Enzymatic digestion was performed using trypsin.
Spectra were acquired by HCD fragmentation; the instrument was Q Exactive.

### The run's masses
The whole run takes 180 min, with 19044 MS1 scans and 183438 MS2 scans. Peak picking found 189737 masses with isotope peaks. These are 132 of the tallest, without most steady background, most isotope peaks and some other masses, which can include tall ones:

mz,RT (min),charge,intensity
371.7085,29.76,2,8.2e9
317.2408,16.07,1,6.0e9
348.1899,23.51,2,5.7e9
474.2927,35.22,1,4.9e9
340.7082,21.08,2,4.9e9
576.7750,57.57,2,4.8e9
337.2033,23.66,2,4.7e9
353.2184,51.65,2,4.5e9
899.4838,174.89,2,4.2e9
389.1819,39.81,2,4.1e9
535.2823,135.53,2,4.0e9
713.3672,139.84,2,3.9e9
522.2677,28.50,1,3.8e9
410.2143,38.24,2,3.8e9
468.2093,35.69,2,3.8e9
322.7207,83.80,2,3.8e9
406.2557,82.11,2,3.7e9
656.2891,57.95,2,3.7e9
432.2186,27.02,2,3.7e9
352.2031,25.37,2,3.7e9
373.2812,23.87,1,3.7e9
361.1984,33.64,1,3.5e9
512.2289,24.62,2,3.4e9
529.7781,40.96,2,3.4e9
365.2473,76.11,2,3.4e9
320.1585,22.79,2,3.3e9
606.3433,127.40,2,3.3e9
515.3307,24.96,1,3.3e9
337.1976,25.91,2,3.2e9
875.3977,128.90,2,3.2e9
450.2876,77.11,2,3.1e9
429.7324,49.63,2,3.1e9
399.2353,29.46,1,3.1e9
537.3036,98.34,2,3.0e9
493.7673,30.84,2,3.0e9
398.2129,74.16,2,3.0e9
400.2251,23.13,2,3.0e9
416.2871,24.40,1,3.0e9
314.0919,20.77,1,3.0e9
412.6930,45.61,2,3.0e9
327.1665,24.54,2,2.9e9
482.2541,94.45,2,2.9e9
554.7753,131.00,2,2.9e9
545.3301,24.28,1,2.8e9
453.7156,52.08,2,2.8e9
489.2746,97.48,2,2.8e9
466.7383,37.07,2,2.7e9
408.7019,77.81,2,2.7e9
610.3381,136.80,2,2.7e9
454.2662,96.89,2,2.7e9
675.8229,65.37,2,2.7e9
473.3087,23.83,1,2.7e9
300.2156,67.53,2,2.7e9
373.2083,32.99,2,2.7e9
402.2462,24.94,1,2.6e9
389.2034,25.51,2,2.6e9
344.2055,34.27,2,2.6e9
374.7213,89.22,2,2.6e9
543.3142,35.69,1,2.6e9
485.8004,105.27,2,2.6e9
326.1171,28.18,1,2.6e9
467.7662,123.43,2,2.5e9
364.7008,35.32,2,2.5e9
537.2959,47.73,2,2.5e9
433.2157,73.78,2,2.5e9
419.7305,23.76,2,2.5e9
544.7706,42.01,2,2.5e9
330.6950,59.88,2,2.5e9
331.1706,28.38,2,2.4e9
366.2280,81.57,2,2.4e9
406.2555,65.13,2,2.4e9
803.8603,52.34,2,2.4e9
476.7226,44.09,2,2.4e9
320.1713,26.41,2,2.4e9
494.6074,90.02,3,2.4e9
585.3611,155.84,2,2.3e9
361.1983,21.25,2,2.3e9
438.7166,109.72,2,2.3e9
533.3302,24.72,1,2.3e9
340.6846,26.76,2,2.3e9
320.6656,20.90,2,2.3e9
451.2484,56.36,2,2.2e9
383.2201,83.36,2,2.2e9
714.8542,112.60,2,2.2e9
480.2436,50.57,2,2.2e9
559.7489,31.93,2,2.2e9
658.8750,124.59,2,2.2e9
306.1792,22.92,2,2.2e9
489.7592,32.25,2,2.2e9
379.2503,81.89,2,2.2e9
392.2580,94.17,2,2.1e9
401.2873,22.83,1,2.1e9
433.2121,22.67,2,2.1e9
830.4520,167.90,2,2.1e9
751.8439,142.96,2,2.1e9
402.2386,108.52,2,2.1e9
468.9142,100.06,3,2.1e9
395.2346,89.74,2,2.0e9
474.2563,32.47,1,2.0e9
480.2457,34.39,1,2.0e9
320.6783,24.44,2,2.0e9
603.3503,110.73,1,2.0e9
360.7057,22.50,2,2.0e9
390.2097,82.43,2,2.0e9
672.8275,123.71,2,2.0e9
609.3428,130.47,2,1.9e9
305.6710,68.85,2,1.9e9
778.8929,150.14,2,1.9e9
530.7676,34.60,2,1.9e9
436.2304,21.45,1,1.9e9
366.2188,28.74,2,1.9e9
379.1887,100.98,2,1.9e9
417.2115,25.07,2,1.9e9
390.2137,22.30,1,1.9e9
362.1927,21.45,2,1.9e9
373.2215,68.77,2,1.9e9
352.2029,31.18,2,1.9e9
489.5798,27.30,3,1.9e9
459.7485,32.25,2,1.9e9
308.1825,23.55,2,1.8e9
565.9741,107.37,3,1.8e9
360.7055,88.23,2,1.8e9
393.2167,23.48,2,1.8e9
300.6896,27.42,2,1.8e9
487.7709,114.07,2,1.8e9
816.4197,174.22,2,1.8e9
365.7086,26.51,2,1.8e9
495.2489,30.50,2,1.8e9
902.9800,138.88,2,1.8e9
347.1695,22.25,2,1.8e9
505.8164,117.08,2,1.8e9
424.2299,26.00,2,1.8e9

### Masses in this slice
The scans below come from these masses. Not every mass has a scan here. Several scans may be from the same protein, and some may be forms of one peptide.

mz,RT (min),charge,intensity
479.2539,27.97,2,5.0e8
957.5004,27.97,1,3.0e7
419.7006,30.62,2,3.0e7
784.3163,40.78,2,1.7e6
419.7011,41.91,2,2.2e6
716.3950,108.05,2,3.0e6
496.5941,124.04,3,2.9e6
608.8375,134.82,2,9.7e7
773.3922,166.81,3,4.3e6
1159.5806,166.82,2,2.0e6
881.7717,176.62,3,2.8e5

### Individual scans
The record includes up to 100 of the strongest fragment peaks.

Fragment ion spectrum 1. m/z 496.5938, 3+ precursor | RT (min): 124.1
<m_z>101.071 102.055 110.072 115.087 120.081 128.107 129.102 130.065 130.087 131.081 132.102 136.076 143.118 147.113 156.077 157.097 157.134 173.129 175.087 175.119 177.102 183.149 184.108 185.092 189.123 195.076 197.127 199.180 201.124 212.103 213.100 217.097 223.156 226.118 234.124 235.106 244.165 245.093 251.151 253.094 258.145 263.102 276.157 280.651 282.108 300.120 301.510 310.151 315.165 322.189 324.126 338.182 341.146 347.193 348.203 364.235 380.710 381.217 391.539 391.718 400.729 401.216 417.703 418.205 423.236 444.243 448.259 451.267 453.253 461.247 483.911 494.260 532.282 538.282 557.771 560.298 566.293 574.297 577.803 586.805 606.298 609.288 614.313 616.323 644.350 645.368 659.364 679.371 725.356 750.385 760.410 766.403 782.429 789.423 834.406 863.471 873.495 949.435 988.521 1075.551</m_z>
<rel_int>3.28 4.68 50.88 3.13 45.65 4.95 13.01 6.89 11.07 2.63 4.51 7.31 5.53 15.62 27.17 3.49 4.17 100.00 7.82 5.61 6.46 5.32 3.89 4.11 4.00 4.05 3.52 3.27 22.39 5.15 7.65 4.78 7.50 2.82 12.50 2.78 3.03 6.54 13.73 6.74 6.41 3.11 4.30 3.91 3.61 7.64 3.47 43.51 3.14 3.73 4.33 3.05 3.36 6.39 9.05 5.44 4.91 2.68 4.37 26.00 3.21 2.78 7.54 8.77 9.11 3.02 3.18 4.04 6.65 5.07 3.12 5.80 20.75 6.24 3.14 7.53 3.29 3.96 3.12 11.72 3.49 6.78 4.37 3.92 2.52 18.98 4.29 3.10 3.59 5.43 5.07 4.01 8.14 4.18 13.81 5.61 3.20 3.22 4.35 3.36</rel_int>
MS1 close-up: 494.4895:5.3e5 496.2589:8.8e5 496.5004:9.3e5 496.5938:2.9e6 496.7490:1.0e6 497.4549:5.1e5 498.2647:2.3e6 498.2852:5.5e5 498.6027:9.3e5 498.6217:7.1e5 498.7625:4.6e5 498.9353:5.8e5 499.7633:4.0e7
Matched peaks: 173.129 = a2; 120.081 = F immonium; 201.124 = b2; 586.805 = y10++; 538.282 = y9++; 175.119 = y1; 760.410 = y6; 380.710 = y6++; 391.539 = y10+++; 988.521 = y8; 322.189 = y2; 1075.551 = y9; 873.495 = y7; 577.803 = y10-H2O++
Proposed sequence: LSDPSDLPRNAFR
Confidence: 0.99

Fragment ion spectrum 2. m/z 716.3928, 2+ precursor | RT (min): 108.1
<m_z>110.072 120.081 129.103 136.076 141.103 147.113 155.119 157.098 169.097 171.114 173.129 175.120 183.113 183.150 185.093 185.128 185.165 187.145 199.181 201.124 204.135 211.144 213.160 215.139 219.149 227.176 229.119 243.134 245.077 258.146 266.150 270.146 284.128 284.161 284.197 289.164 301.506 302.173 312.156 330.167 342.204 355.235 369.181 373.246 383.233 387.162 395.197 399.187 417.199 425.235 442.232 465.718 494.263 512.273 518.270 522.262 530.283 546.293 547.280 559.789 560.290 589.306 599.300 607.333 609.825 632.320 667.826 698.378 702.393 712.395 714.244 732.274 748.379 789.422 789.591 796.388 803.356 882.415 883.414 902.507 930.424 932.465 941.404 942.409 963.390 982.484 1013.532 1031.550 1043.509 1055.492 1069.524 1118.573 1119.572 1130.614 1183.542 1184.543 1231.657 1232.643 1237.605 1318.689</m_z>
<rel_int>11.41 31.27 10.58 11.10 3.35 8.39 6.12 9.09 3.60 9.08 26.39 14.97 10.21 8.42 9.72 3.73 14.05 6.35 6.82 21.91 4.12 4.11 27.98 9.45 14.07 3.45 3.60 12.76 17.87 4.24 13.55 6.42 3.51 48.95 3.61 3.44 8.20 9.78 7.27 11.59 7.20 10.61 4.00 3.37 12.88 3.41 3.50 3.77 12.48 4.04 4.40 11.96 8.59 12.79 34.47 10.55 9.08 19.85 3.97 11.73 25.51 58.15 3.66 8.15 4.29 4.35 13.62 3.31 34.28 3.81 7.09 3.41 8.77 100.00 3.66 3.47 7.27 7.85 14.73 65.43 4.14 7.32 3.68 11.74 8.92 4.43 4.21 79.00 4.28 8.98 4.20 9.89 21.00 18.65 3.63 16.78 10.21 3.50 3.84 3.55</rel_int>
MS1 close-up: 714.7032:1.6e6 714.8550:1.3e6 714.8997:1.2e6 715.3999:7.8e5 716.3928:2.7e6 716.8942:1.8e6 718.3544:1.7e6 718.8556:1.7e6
Matched peaks: 789.422 = y7; 1031.550 = y9; 902.507 = y8; 589.306 = y5; 284.161 = b3-H2O; 518.270 = y4; 702.393 = y6; 173.129 = a2; 201.124 = b2; 1130.614 = y10; 175.120 = y1; 383.233 = b4-H2O; 512.273 = b5-H2O; 243.134 = internal EL; 417.199 = internal STVE; 330.167 = internal TVE; 183.113 = b2-H2O; 1231.657 = y11; 302.173 = b3; 215.139 = internal EL-CO; 530.283 = b5; 607.333 = y11-H2O++; 312.156 = internal TVE-H2O; 342.204 = internal VEL; 1013.532 = y9-H2O; 712.395 = b7-H2O; 185.128 = internal IA; 229.119 = internal VE; 1318.689 = y12; 289.164 = y2
Proposed sequence: LSTVELSIATQNR
Confidence: 0.99

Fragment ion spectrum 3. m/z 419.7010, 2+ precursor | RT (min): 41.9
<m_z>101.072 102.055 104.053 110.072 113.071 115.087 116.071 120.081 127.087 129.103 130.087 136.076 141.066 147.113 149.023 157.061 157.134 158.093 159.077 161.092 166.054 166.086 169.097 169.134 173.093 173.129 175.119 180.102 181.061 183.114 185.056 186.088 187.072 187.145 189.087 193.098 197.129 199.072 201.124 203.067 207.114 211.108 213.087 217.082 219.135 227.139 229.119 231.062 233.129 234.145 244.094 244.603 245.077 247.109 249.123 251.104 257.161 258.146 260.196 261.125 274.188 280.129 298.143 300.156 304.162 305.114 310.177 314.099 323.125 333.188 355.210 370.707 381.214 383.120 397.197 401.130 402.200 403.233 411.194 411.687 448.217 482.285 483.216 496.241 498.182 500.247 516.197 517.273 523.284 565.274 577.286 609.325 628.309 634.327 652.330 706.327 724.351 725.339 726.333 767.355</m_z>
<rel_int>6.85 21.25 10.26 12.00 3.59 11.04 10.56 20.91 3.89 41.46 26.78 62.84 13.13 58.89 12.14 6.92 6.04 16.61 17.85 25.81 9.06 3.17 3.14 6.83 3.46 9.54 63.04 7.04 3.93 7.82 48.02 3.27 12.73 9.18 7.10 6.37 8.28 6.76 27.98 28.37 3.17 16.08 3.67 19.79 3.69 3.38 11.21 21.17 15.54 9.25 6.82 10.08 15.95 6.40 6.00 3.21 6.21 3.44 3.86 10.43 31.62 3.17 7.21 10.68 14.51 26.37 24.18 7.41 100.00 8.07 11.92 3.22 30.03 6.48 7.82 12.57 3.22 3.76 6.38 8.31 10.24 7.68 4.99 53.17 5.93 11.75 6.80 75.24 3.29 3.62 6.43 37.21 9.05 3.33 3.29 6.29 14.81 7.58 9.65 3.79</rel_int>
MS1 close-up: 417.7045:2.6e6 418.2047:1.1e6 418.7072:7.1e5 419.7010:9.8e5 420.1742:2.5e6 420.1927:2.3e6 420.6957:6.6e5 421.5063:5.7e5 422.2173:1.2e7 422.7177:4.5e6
Matched peaks: 147.113 = y1; 129.103 = y1-H2O; 381.214 = y3; 130.087 = y1-NH3; 102.055 = E immonium; 120.081 = F immonium; 159.077 = a2; 187.072 = b2; 234.145 = y2; 411.194 = precursor-NH3++; 767.355 = y7; 634.327 = y6-H2O; 652.330 = y6; 523.284 = y5
Proposed sequence: ADEAAFSK
Confidence: 0.50
Alternative assignments: NDLDFSK 0.40

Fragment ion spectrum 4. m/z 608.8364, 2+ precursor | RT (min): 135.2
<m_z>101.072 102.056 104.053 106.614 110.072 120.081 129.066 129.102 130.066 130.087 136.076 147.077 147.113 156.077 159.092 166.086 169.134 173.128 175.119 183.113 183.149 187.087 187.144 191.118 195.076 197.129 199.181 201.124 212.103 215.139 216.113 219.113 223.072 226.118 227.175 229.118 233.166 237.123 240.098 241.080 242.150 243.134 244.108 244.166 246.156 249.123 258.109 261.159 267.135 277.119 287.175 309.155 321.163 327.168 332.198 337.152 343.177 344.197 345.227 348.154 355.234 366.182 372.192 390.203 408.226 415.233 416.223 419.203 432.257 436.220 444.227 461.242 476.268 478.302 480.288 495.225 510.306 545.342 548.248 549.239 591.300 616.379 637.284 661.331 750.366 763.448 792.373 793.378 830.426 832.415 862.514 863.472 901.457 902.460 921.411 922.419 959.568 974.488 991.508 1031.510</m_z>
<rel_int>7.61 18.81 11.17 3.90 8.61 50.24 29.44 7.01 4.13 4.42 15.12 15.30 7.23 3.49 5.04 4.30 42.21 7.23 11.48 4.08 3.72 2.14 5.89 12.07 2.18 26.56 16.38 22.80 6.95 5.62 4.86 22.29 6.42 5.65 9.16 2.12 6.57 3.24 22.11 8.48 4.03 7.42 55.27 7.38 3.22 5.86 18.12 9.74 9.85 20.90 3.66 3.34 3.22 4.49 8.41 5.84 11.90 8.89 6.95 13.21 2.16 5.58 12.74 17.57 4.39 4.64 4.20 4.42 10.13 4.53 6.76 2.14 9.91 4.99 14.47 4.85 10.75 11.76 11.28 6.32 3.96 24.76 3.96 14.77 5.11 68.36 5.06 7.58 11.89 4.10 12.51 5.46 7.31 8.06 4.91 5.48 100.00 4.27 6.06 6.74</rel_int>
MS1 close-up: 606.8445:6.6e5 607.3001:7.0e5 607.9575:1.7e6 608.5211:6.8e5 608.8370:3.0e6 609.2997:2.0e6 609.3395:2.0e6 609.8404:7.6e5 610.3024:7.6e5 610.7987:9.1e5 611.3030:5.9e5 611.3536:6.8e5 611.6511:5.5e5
Matched peaks: 959.568 = y9; 763.448 = y7; 120.081 = F immonium; 616.379 = y6; 240.098 = b2-H2O; 102.056 = a1; 258.109 = b2; 480.288 = y9++; 862.514 = y8; 545.342 = y5; 175.119 = y1; 432.257 = y4; 344.197 = internal PVF; 241.080 = b2-NH3; 332.198 = internal FAL; 101.072 = Q immonium; 345.227 = y3; 337.152 = b3-H2O; 415.233 = y4-NH3; 436.220 = b4-H2O; 327.168 = a3
Proposed sequence: EQPVFALSGLR
Confidence: 0.99

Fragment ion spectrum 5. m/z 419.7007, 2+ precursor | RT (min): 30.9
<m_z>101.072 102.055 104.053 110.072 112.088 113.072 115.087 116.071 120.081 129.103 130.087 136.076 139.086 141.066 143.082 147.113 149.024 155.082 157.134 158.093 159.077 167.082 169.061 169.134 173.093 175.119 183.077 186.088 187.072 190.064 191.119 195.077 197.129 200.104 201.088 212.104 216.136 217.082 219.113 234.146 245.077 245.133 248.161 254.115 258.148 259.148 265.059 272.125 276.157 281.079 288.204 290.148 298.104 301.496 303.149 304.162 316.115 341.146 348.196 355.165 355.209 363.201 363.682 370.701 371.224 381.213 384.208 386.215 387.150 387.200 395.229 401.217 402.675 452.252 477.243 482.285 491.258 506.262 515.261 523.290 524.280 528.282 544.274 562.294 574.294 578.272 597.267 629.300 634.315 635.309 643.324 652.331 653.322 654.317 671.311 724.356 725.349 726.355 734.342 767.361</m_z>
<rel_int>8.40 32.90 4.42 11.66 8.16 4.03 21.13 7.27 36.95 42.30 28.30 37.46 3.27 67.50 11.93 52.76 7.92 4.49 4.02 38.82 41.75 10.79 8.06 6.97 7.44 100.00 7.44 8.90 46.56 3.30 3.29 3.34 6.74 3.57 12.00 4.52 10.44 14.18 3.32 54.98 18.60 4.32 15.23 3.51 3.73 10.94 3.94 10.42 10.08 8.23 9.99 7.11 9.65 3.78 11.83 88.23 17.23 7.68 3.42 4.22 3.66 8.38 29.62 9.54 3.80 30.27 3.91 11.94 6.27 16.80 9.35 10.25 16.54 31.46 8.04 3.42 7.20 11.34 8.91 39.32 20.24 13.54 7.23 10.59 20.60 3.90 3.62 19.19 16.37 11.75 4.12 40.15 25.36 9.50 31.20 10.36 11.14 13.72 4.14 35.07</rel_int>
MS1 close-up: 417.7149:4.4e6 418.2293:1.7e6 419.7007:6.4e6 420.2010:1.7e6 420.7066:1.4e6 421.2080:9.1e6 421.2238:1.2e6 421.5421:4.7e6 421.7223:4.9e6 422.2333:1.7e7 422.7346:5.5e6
Matched peaks: 234.146 = y2; 147.113 = y1; 187.072 = b2; 129.103 = y1-H2O; 159.077 = a2; 652.331 = y6; 523.290 = y5; 120.081 = F immonium; 767.361 = y7; 102.055 = E immonium; 452.252 = y4; 381.213 = y3; 130.087 = y1-NH3; 316.115 = b3; 634.315 = y6-H2O; 635.309 = y6-NH3; 506.262 = y5-NH3; 216.136 = y2-H2O; 272.125 = internal EAA; 298.104 = b3-H2O; 363.201 = y3-H2O; 169.061 = b2-H2O; 290.148 = internal AAF; 387.150 = b4; 254.115 = internal EAA-H2O
Proposed sequence: ADEAAFSK
Confidence: 0.99

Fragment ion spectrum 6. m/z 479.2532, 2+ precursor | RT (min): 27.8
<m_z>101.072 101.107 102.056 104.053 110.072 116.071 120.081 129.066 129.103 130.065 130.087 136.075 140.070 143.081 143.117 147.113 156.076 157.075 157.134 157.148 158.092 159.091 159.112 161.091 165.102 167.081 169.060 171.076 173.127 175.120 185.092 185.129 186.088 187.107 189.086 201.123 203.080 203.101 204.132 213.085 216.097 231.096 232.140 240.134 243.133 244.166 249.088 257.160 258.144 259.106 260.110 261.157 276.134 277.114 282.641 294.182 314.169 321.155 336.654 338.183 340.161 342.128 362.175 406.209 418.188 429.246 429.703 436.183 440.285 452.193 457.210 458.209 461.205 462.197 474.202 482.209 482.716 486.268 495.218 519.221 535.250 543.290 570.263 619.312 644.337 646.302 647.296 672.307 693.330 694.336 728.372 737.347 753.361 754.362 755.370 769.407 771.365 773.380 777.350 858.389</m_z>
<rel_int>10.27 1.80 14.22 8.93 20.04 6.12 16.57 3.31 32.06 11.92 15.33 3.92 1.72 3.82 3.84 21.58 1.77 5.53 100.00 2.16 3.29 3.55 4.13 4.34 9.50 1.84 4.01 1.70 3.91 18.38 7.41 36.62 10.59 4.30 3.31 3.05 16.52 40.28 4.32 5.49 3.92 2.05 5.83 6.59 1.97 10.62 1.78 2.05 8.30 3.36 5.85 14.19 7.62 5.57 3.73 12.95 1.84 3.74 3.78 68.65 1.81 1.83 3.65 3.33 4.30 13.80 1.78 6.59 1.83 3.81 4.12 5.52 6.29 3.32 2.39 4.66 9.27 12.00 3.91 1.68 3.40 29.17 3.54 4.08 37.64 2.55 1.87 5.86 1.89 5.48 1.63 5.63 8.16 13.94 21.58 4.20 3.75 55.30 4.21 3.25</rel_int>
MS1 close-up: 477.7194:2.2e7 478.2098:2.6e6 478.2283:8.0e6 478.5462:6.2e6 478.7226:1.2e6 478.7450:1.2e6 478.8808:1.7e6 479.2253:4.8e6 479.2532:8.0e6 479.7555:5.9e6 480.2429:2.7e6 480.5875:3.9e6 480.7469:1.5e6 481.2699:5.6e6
Matched peaks: 157.134 = a2; 773.380 = y9; 644.337 = y8; 185.129 = b2; 129.103 = y1-H2O; 543.290 = y7; 147.113 = y1; 755.370 = y9-H2O; 130.087 = y1-NH3; 102.056 = E immonium; 261.157 = y3; 429.246 = y5; 486.268 = y6; 186.088 = internal AGG; 204.132 = y2; 187.107 = y2-NH3; 216.097 = internal TGG; 314.169 = b3; 101.107 = K immonium
Proposed sequence: AIETGGPAGGK
Confidence: 0.99

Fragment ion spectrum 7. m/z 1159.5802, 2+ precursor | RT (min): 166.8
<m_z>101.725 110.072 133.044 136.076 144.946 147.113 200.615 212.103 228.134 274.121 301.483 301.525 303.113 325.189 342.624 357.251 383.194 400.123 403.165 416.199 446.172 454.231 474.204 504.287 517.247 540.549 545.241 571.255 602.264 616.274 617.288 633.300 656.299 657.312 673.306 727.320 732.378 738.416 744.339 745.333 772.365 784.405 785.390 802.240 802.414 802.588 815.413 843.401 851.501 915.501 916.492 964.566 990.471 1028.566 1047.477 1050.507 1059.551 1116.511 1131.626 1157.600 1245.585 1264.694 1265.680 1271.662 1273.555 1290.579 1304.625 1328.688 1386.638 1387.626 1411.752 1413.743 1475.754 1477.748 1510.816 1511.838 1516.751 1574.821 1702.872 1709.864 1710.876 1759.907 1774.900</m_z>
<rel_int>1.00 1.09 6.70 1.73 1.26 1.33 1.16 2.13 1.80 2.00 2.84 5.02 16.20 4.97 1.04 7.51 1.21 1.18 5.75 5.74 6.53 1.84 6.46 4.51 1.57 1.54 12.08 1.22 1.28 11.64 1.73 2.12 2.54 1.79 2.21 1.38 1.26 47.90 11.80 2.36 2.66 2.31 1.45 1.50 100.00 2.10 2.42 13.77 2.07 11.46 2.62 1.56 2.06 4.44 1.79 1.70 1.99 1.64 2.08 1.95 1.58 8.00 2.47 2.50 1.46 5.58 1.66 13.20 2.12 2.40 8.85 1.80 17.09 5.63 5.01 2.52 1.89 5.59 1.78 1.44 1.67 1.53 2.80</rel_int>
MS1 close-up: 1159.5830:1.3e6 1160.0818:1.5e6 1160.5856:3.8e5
Matched peaks: 802.414 = y7; 738.416 = y7-CH4SO; 1475.754 = y13; 303.113 = b3; 843.401 = b8; 1328.688 = y12; 545.241 = b5; 744.339 = b7; 616.274 = b6; 915.501 = y8; 1411.752 = y13-CH4SO; 1264.694 = y12-CH4SO; 357.251 = y3; 133.044 = C(cam) immonium; 446.172 = internal PSNM(+15.99); 474.204 = internal AC(+57.02)LE; 403.165 = internal C(+57.02)LE; 416.199 = b4; 1574.821 = y14; 1290.579 = b12; 504.287 = y4; 1028.566 = y9; 1271.662 = y11; 815.413 = a8; 784.405 = y7-H2O; 1386.638 = b13-NH3; 851.501 = y8-CH4SO; 990.471 = b9; 274.121 = internal C(+57.02)L; 1516.751 = b14; 228.134 = internal QV; 1047.477 = b10; 1702.872 = y15; 517.247 = a5; 1273.555 = b12-NH3; 785.390 = y7-NH3; 727.320 = b7-NH3; 147.113 = y1
Proposed sequence: AAC(+57.02)LEAQVFGNELIPSNM(+15.99)PLK
Confidence: 0.99

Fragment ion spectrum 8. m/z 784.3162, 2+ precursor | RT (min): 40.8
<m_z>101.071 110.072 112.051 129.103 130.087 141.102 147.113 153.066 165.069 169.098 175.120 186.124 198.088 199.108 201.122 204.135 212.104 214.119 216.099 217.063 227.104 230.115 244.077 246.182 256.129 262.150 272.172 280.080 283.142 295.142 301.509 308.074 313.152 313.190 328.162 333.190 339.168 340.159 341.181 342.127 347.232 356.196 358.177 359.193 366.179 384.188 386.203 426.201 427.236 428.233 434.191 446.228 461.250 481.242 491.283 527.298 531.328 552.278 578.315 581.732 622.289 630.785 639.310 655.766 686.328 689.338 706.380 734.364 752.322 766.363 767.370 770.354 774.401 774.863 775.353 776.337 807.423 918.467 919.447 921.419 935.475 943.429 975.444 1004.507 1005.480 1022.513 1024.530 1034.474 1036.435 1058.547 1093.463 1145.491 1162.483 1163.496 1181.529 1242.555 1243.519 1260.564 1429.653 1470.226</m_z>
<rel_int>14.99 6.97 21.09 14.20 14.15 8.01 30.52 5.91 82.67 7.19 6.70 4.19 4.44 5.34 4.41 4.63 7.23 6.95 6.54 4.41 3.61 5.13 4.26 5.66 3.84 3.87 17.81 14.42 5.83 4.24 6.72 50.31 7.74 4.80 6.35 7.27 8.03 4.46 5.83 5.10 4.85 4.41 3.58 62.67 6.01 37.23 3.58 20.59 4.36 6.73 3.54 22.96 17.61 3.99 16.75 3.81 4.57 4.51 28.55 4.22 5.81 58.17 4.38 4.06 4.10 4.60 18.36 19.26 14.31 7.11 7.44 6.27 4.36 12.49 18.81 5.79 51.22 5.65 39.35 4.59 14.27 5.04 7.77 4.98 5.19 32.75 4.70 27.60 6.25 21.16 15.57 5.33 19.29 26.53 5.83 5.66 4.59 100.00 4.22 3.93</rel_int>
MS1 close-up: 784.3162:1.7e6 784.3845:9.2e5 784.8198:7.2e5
Matched peaks: 1260.564 = y11; 630.785 = y11++; 308.074 = b2; 919.447 = y8; 1034.474 = y9; 734.364 = y6; 461.250 = y4; 101.071 = Q immonium; 280.080 = a2; 752.322 = precursor-CH4SO++; 333.190 = y3; 175.120 = y1; 1242.555 = y11-H2O; 1145.491 = y10-H2O; 313.190 = internal IQA; 244.077 = b2-CH4SO; 262.150 = y2
Proposed sequence: M(+15.99)C(+57.02)PEDGQC(+57.02)IQASR
Confidence: 0.99

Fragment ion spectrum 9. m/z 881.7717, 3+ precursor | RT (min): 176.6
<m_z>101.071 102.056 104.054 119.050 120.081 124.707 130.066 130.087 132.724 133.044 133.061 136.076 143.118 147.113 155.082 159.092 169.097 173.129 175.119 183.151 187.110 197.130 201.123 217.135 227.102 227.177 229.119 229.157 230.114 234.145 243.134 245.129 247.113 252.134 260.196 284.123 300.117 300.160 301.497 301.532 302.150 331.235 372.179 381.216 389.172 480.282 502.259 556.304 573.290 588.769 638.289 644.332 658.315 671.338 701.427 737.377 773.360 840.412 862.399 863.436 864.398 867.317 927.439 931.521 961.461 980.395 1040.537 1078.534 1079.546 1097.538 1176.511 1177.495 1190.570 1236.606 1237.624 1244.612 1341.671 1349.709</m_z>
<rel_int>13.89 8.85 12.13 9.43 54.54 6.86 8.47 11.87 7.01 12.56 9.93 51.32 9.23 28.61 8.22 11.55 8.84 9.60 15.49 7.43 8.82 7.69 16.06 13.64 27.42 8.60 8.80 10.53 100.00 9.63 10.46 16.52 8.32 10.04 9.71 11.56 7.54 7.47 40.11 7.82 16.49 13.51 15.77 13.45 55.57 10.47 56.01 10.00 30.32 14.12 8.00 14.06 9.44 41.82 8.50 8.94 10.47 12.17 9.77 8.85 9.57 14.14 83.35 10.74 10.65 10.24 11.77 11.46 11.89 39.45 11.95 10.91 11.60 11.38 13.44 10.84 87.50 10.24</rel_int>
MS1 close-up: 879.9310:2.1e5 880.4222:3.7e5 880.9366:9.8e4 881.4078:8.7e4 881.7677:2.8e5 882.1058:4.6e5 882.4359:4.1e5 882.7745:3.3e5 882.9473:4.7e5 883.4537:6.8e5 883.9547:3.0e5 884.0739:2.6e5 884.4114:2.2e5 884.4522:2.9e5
Matched peaks: nothing assigned
Proposed sequence: none found

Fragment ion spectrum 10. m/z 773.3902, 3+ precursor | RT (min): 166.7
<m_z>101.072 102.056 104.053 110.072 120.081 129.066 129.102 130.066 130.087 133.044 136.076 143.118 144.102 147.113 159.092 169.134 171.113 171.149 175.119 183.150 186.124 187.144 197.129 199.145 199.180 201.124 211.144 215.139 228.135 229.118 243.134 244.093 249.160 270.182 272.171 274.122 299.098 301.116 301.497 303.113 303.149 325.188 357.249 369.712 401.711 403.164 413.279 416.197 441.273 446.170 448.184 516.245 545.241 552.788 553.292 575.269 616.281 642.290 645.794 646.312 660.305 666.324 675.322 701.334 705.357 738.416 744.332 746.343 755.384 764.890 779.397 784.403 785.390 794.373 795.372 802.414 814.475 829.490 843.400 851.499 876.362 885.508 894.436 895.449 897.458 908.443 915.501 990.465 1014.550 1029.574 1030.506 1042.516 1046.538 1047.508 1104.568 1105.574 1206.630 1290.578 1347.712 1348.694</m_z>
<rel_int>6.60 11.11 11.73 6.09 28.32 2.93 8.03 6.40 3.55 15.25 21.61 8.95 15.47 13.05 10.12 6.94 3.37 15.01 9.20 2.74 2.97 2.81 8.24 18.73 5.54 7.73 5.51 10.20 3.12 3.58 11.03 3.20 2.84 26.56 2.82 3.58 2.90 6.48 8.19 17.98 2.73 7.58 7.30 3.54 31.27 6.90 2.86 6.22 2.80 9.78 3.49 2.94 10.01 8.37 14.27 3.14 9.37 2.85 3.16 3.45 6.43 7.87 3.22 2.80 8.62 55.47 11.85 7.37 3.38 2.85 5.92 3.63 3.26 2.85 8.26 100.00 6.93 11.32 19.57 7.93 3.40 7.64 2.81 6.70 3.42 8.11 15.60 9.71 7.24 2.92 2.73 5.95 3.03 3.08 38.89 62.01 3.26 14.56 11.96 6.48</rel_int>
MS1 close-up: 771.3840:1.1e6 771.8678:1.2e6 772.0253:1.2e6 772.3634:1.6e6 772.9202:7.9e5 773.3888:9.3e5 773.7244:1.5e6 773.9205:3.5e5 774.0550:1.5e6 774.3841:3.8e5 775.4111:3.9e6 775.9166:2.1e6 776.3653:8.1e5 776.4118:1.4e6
The same neutral mass as scan 7, in a different charge state and at about the same time. The peaks in common include scan 7's b7, b8, b9, b12, y1, y3, y7 and y8.
Matched peaks: 802.414 = y7; 738.416 = y7-CH4SO; 401.711 = y7++; 120.081 = F immonium; 843.400 = b8; 303.113 = b3; 915.501 = y8; 133.044 = C(cam) immonium; 1290.578 = b12; 147.113 = y1; 744.332 = b7; 104.053 = M immonium; 102.056 = E immonium; 545.241 = b5; 446.170 = internal PSNM(+15.99); 990.465 = b9; 616.281 = b6; 705.357 = y6; 129.102 = y1-H2O; 851.499 = y8-CH4SO; 357.249 = y3; 403.164 = internal C(+57.02)LE; 101.072 = Q immonium; 301.116 = internal GNE; 416.197 = b4; 779.397 = y14-NH3++; 784.403 = y7-H2O; 130.087 = y1-NH3; 369.712 = y7-CH4SO++; 448.184 = internal FGNE; 785.390 = y7-NH3; 1047.508 = b10
Proposed sequence: AAC(+57.02)LEAQVFGNELIPSNM(+15.99)PLK
Confidence: 0.99

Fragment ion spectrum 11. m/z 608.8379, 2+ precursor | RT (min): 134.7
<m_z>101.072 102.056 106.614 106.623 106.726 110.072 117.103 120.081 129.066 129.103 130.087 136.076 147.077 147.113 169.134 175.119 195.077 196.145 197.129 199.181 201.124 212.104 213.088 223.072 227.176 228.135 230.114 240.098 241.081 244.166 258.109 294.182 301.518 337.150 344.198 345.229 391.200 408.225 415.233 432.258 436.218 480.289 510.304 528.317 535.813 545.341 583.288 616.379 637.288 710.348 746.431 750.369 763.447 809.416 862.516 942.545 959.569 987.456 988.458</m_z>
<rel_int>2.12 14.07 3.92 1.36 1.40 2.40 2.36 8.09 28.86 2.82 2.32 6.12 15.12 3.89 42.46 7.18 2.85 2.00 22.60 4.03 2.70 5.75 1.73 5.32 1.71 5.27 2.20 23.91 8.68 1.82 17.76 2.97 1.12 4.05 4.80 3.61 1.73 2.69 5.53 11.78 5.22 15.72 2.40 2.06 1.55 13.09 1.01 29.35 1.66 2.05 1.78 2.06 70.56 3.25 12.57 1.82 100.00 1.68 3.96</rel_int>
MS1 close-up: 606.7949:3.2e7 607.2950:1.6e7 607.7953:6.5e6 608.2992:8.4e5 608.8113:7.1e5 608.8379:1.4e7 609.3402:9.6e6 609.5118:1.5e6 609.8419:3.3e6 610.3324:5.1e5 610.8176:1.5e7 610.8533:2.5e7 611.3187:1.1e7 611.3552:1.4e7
Same precursor as scan 4. Recurring here: scan 4's y3, y4, y5, y6, y7, y8, y9 and y9++.
Matched peaks: 959.569 = y9; 763.447 = y7; 169.134 = internal PV-CO; 616.379 = y6; 240.098 = b2-H2O; 197.129 = internal PV; 258.109 = b2; 480.289 = y9++; 102.056 = a1; 545.341 = y5; 862.516 = y8; 432.258 = y4; 241.081 = b2-NH3; 120.081 = F immonium; 175.119 = y1; 415.233 = y4-NH3; 436.218 = b4-H2O; 344.198 = internal PVF; 337.150 = b3-H2O; 345.229 = y3; 201.124 = internal LS; 230.114 = a2; 101.072 = Q immonium; 528.317 = y5-NH3; 942.545 = y9-NH3; 583.288 = b5-H2O
Proposed sequence: EQPVFALSGLR
Confidence: 0.99

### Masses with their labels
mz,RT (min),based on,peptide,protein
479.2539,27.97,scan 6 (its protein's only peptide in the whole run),AIETGGPAGGK,PARP1 (rests on one peptide)
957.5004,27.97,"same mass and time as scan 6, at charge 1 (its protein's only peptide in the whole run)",AIETGGPAGGK,PARP1 (rests on one peptide)
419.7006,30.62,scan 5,ADEAAFSK,AGK
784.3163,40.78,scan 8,M(+15.99)C(+57.02)PEDGQC(+57.02)IQASR,AGK
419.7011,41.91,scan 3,ADEAAFSK (uncertain),"AGK, if the peptide is right"
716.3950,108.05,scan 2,LSTVELSIATQNR,AGK
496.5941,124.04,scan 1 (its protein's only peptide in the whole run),LSDPSDLPRNAFR,EXOC5 (rests on one peptide)
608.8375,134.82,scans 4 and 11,EQPVFALSGLR,AGK
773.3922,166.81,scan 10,AAC(+57.02)LEAQVFGNELIPSNM(+15.99)PLK,AGK
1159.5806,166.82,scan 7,AAC(+57.02)LEAQVFGNELIPSNM(+15.99)PLK,AGK
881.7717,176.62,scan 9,unknown,-

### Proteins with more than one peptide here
- Scans 2, 4, 5, 7, 8, 10 and 11: 5 peptides of Acylglycerol kinase, mitochondrial (AGK, A0A8V0YKJ3). These scans cover residues 44-64, 142-149, 203-213, 310-322 and 360-372 of its 424 residues. Scan 3 may belong here too.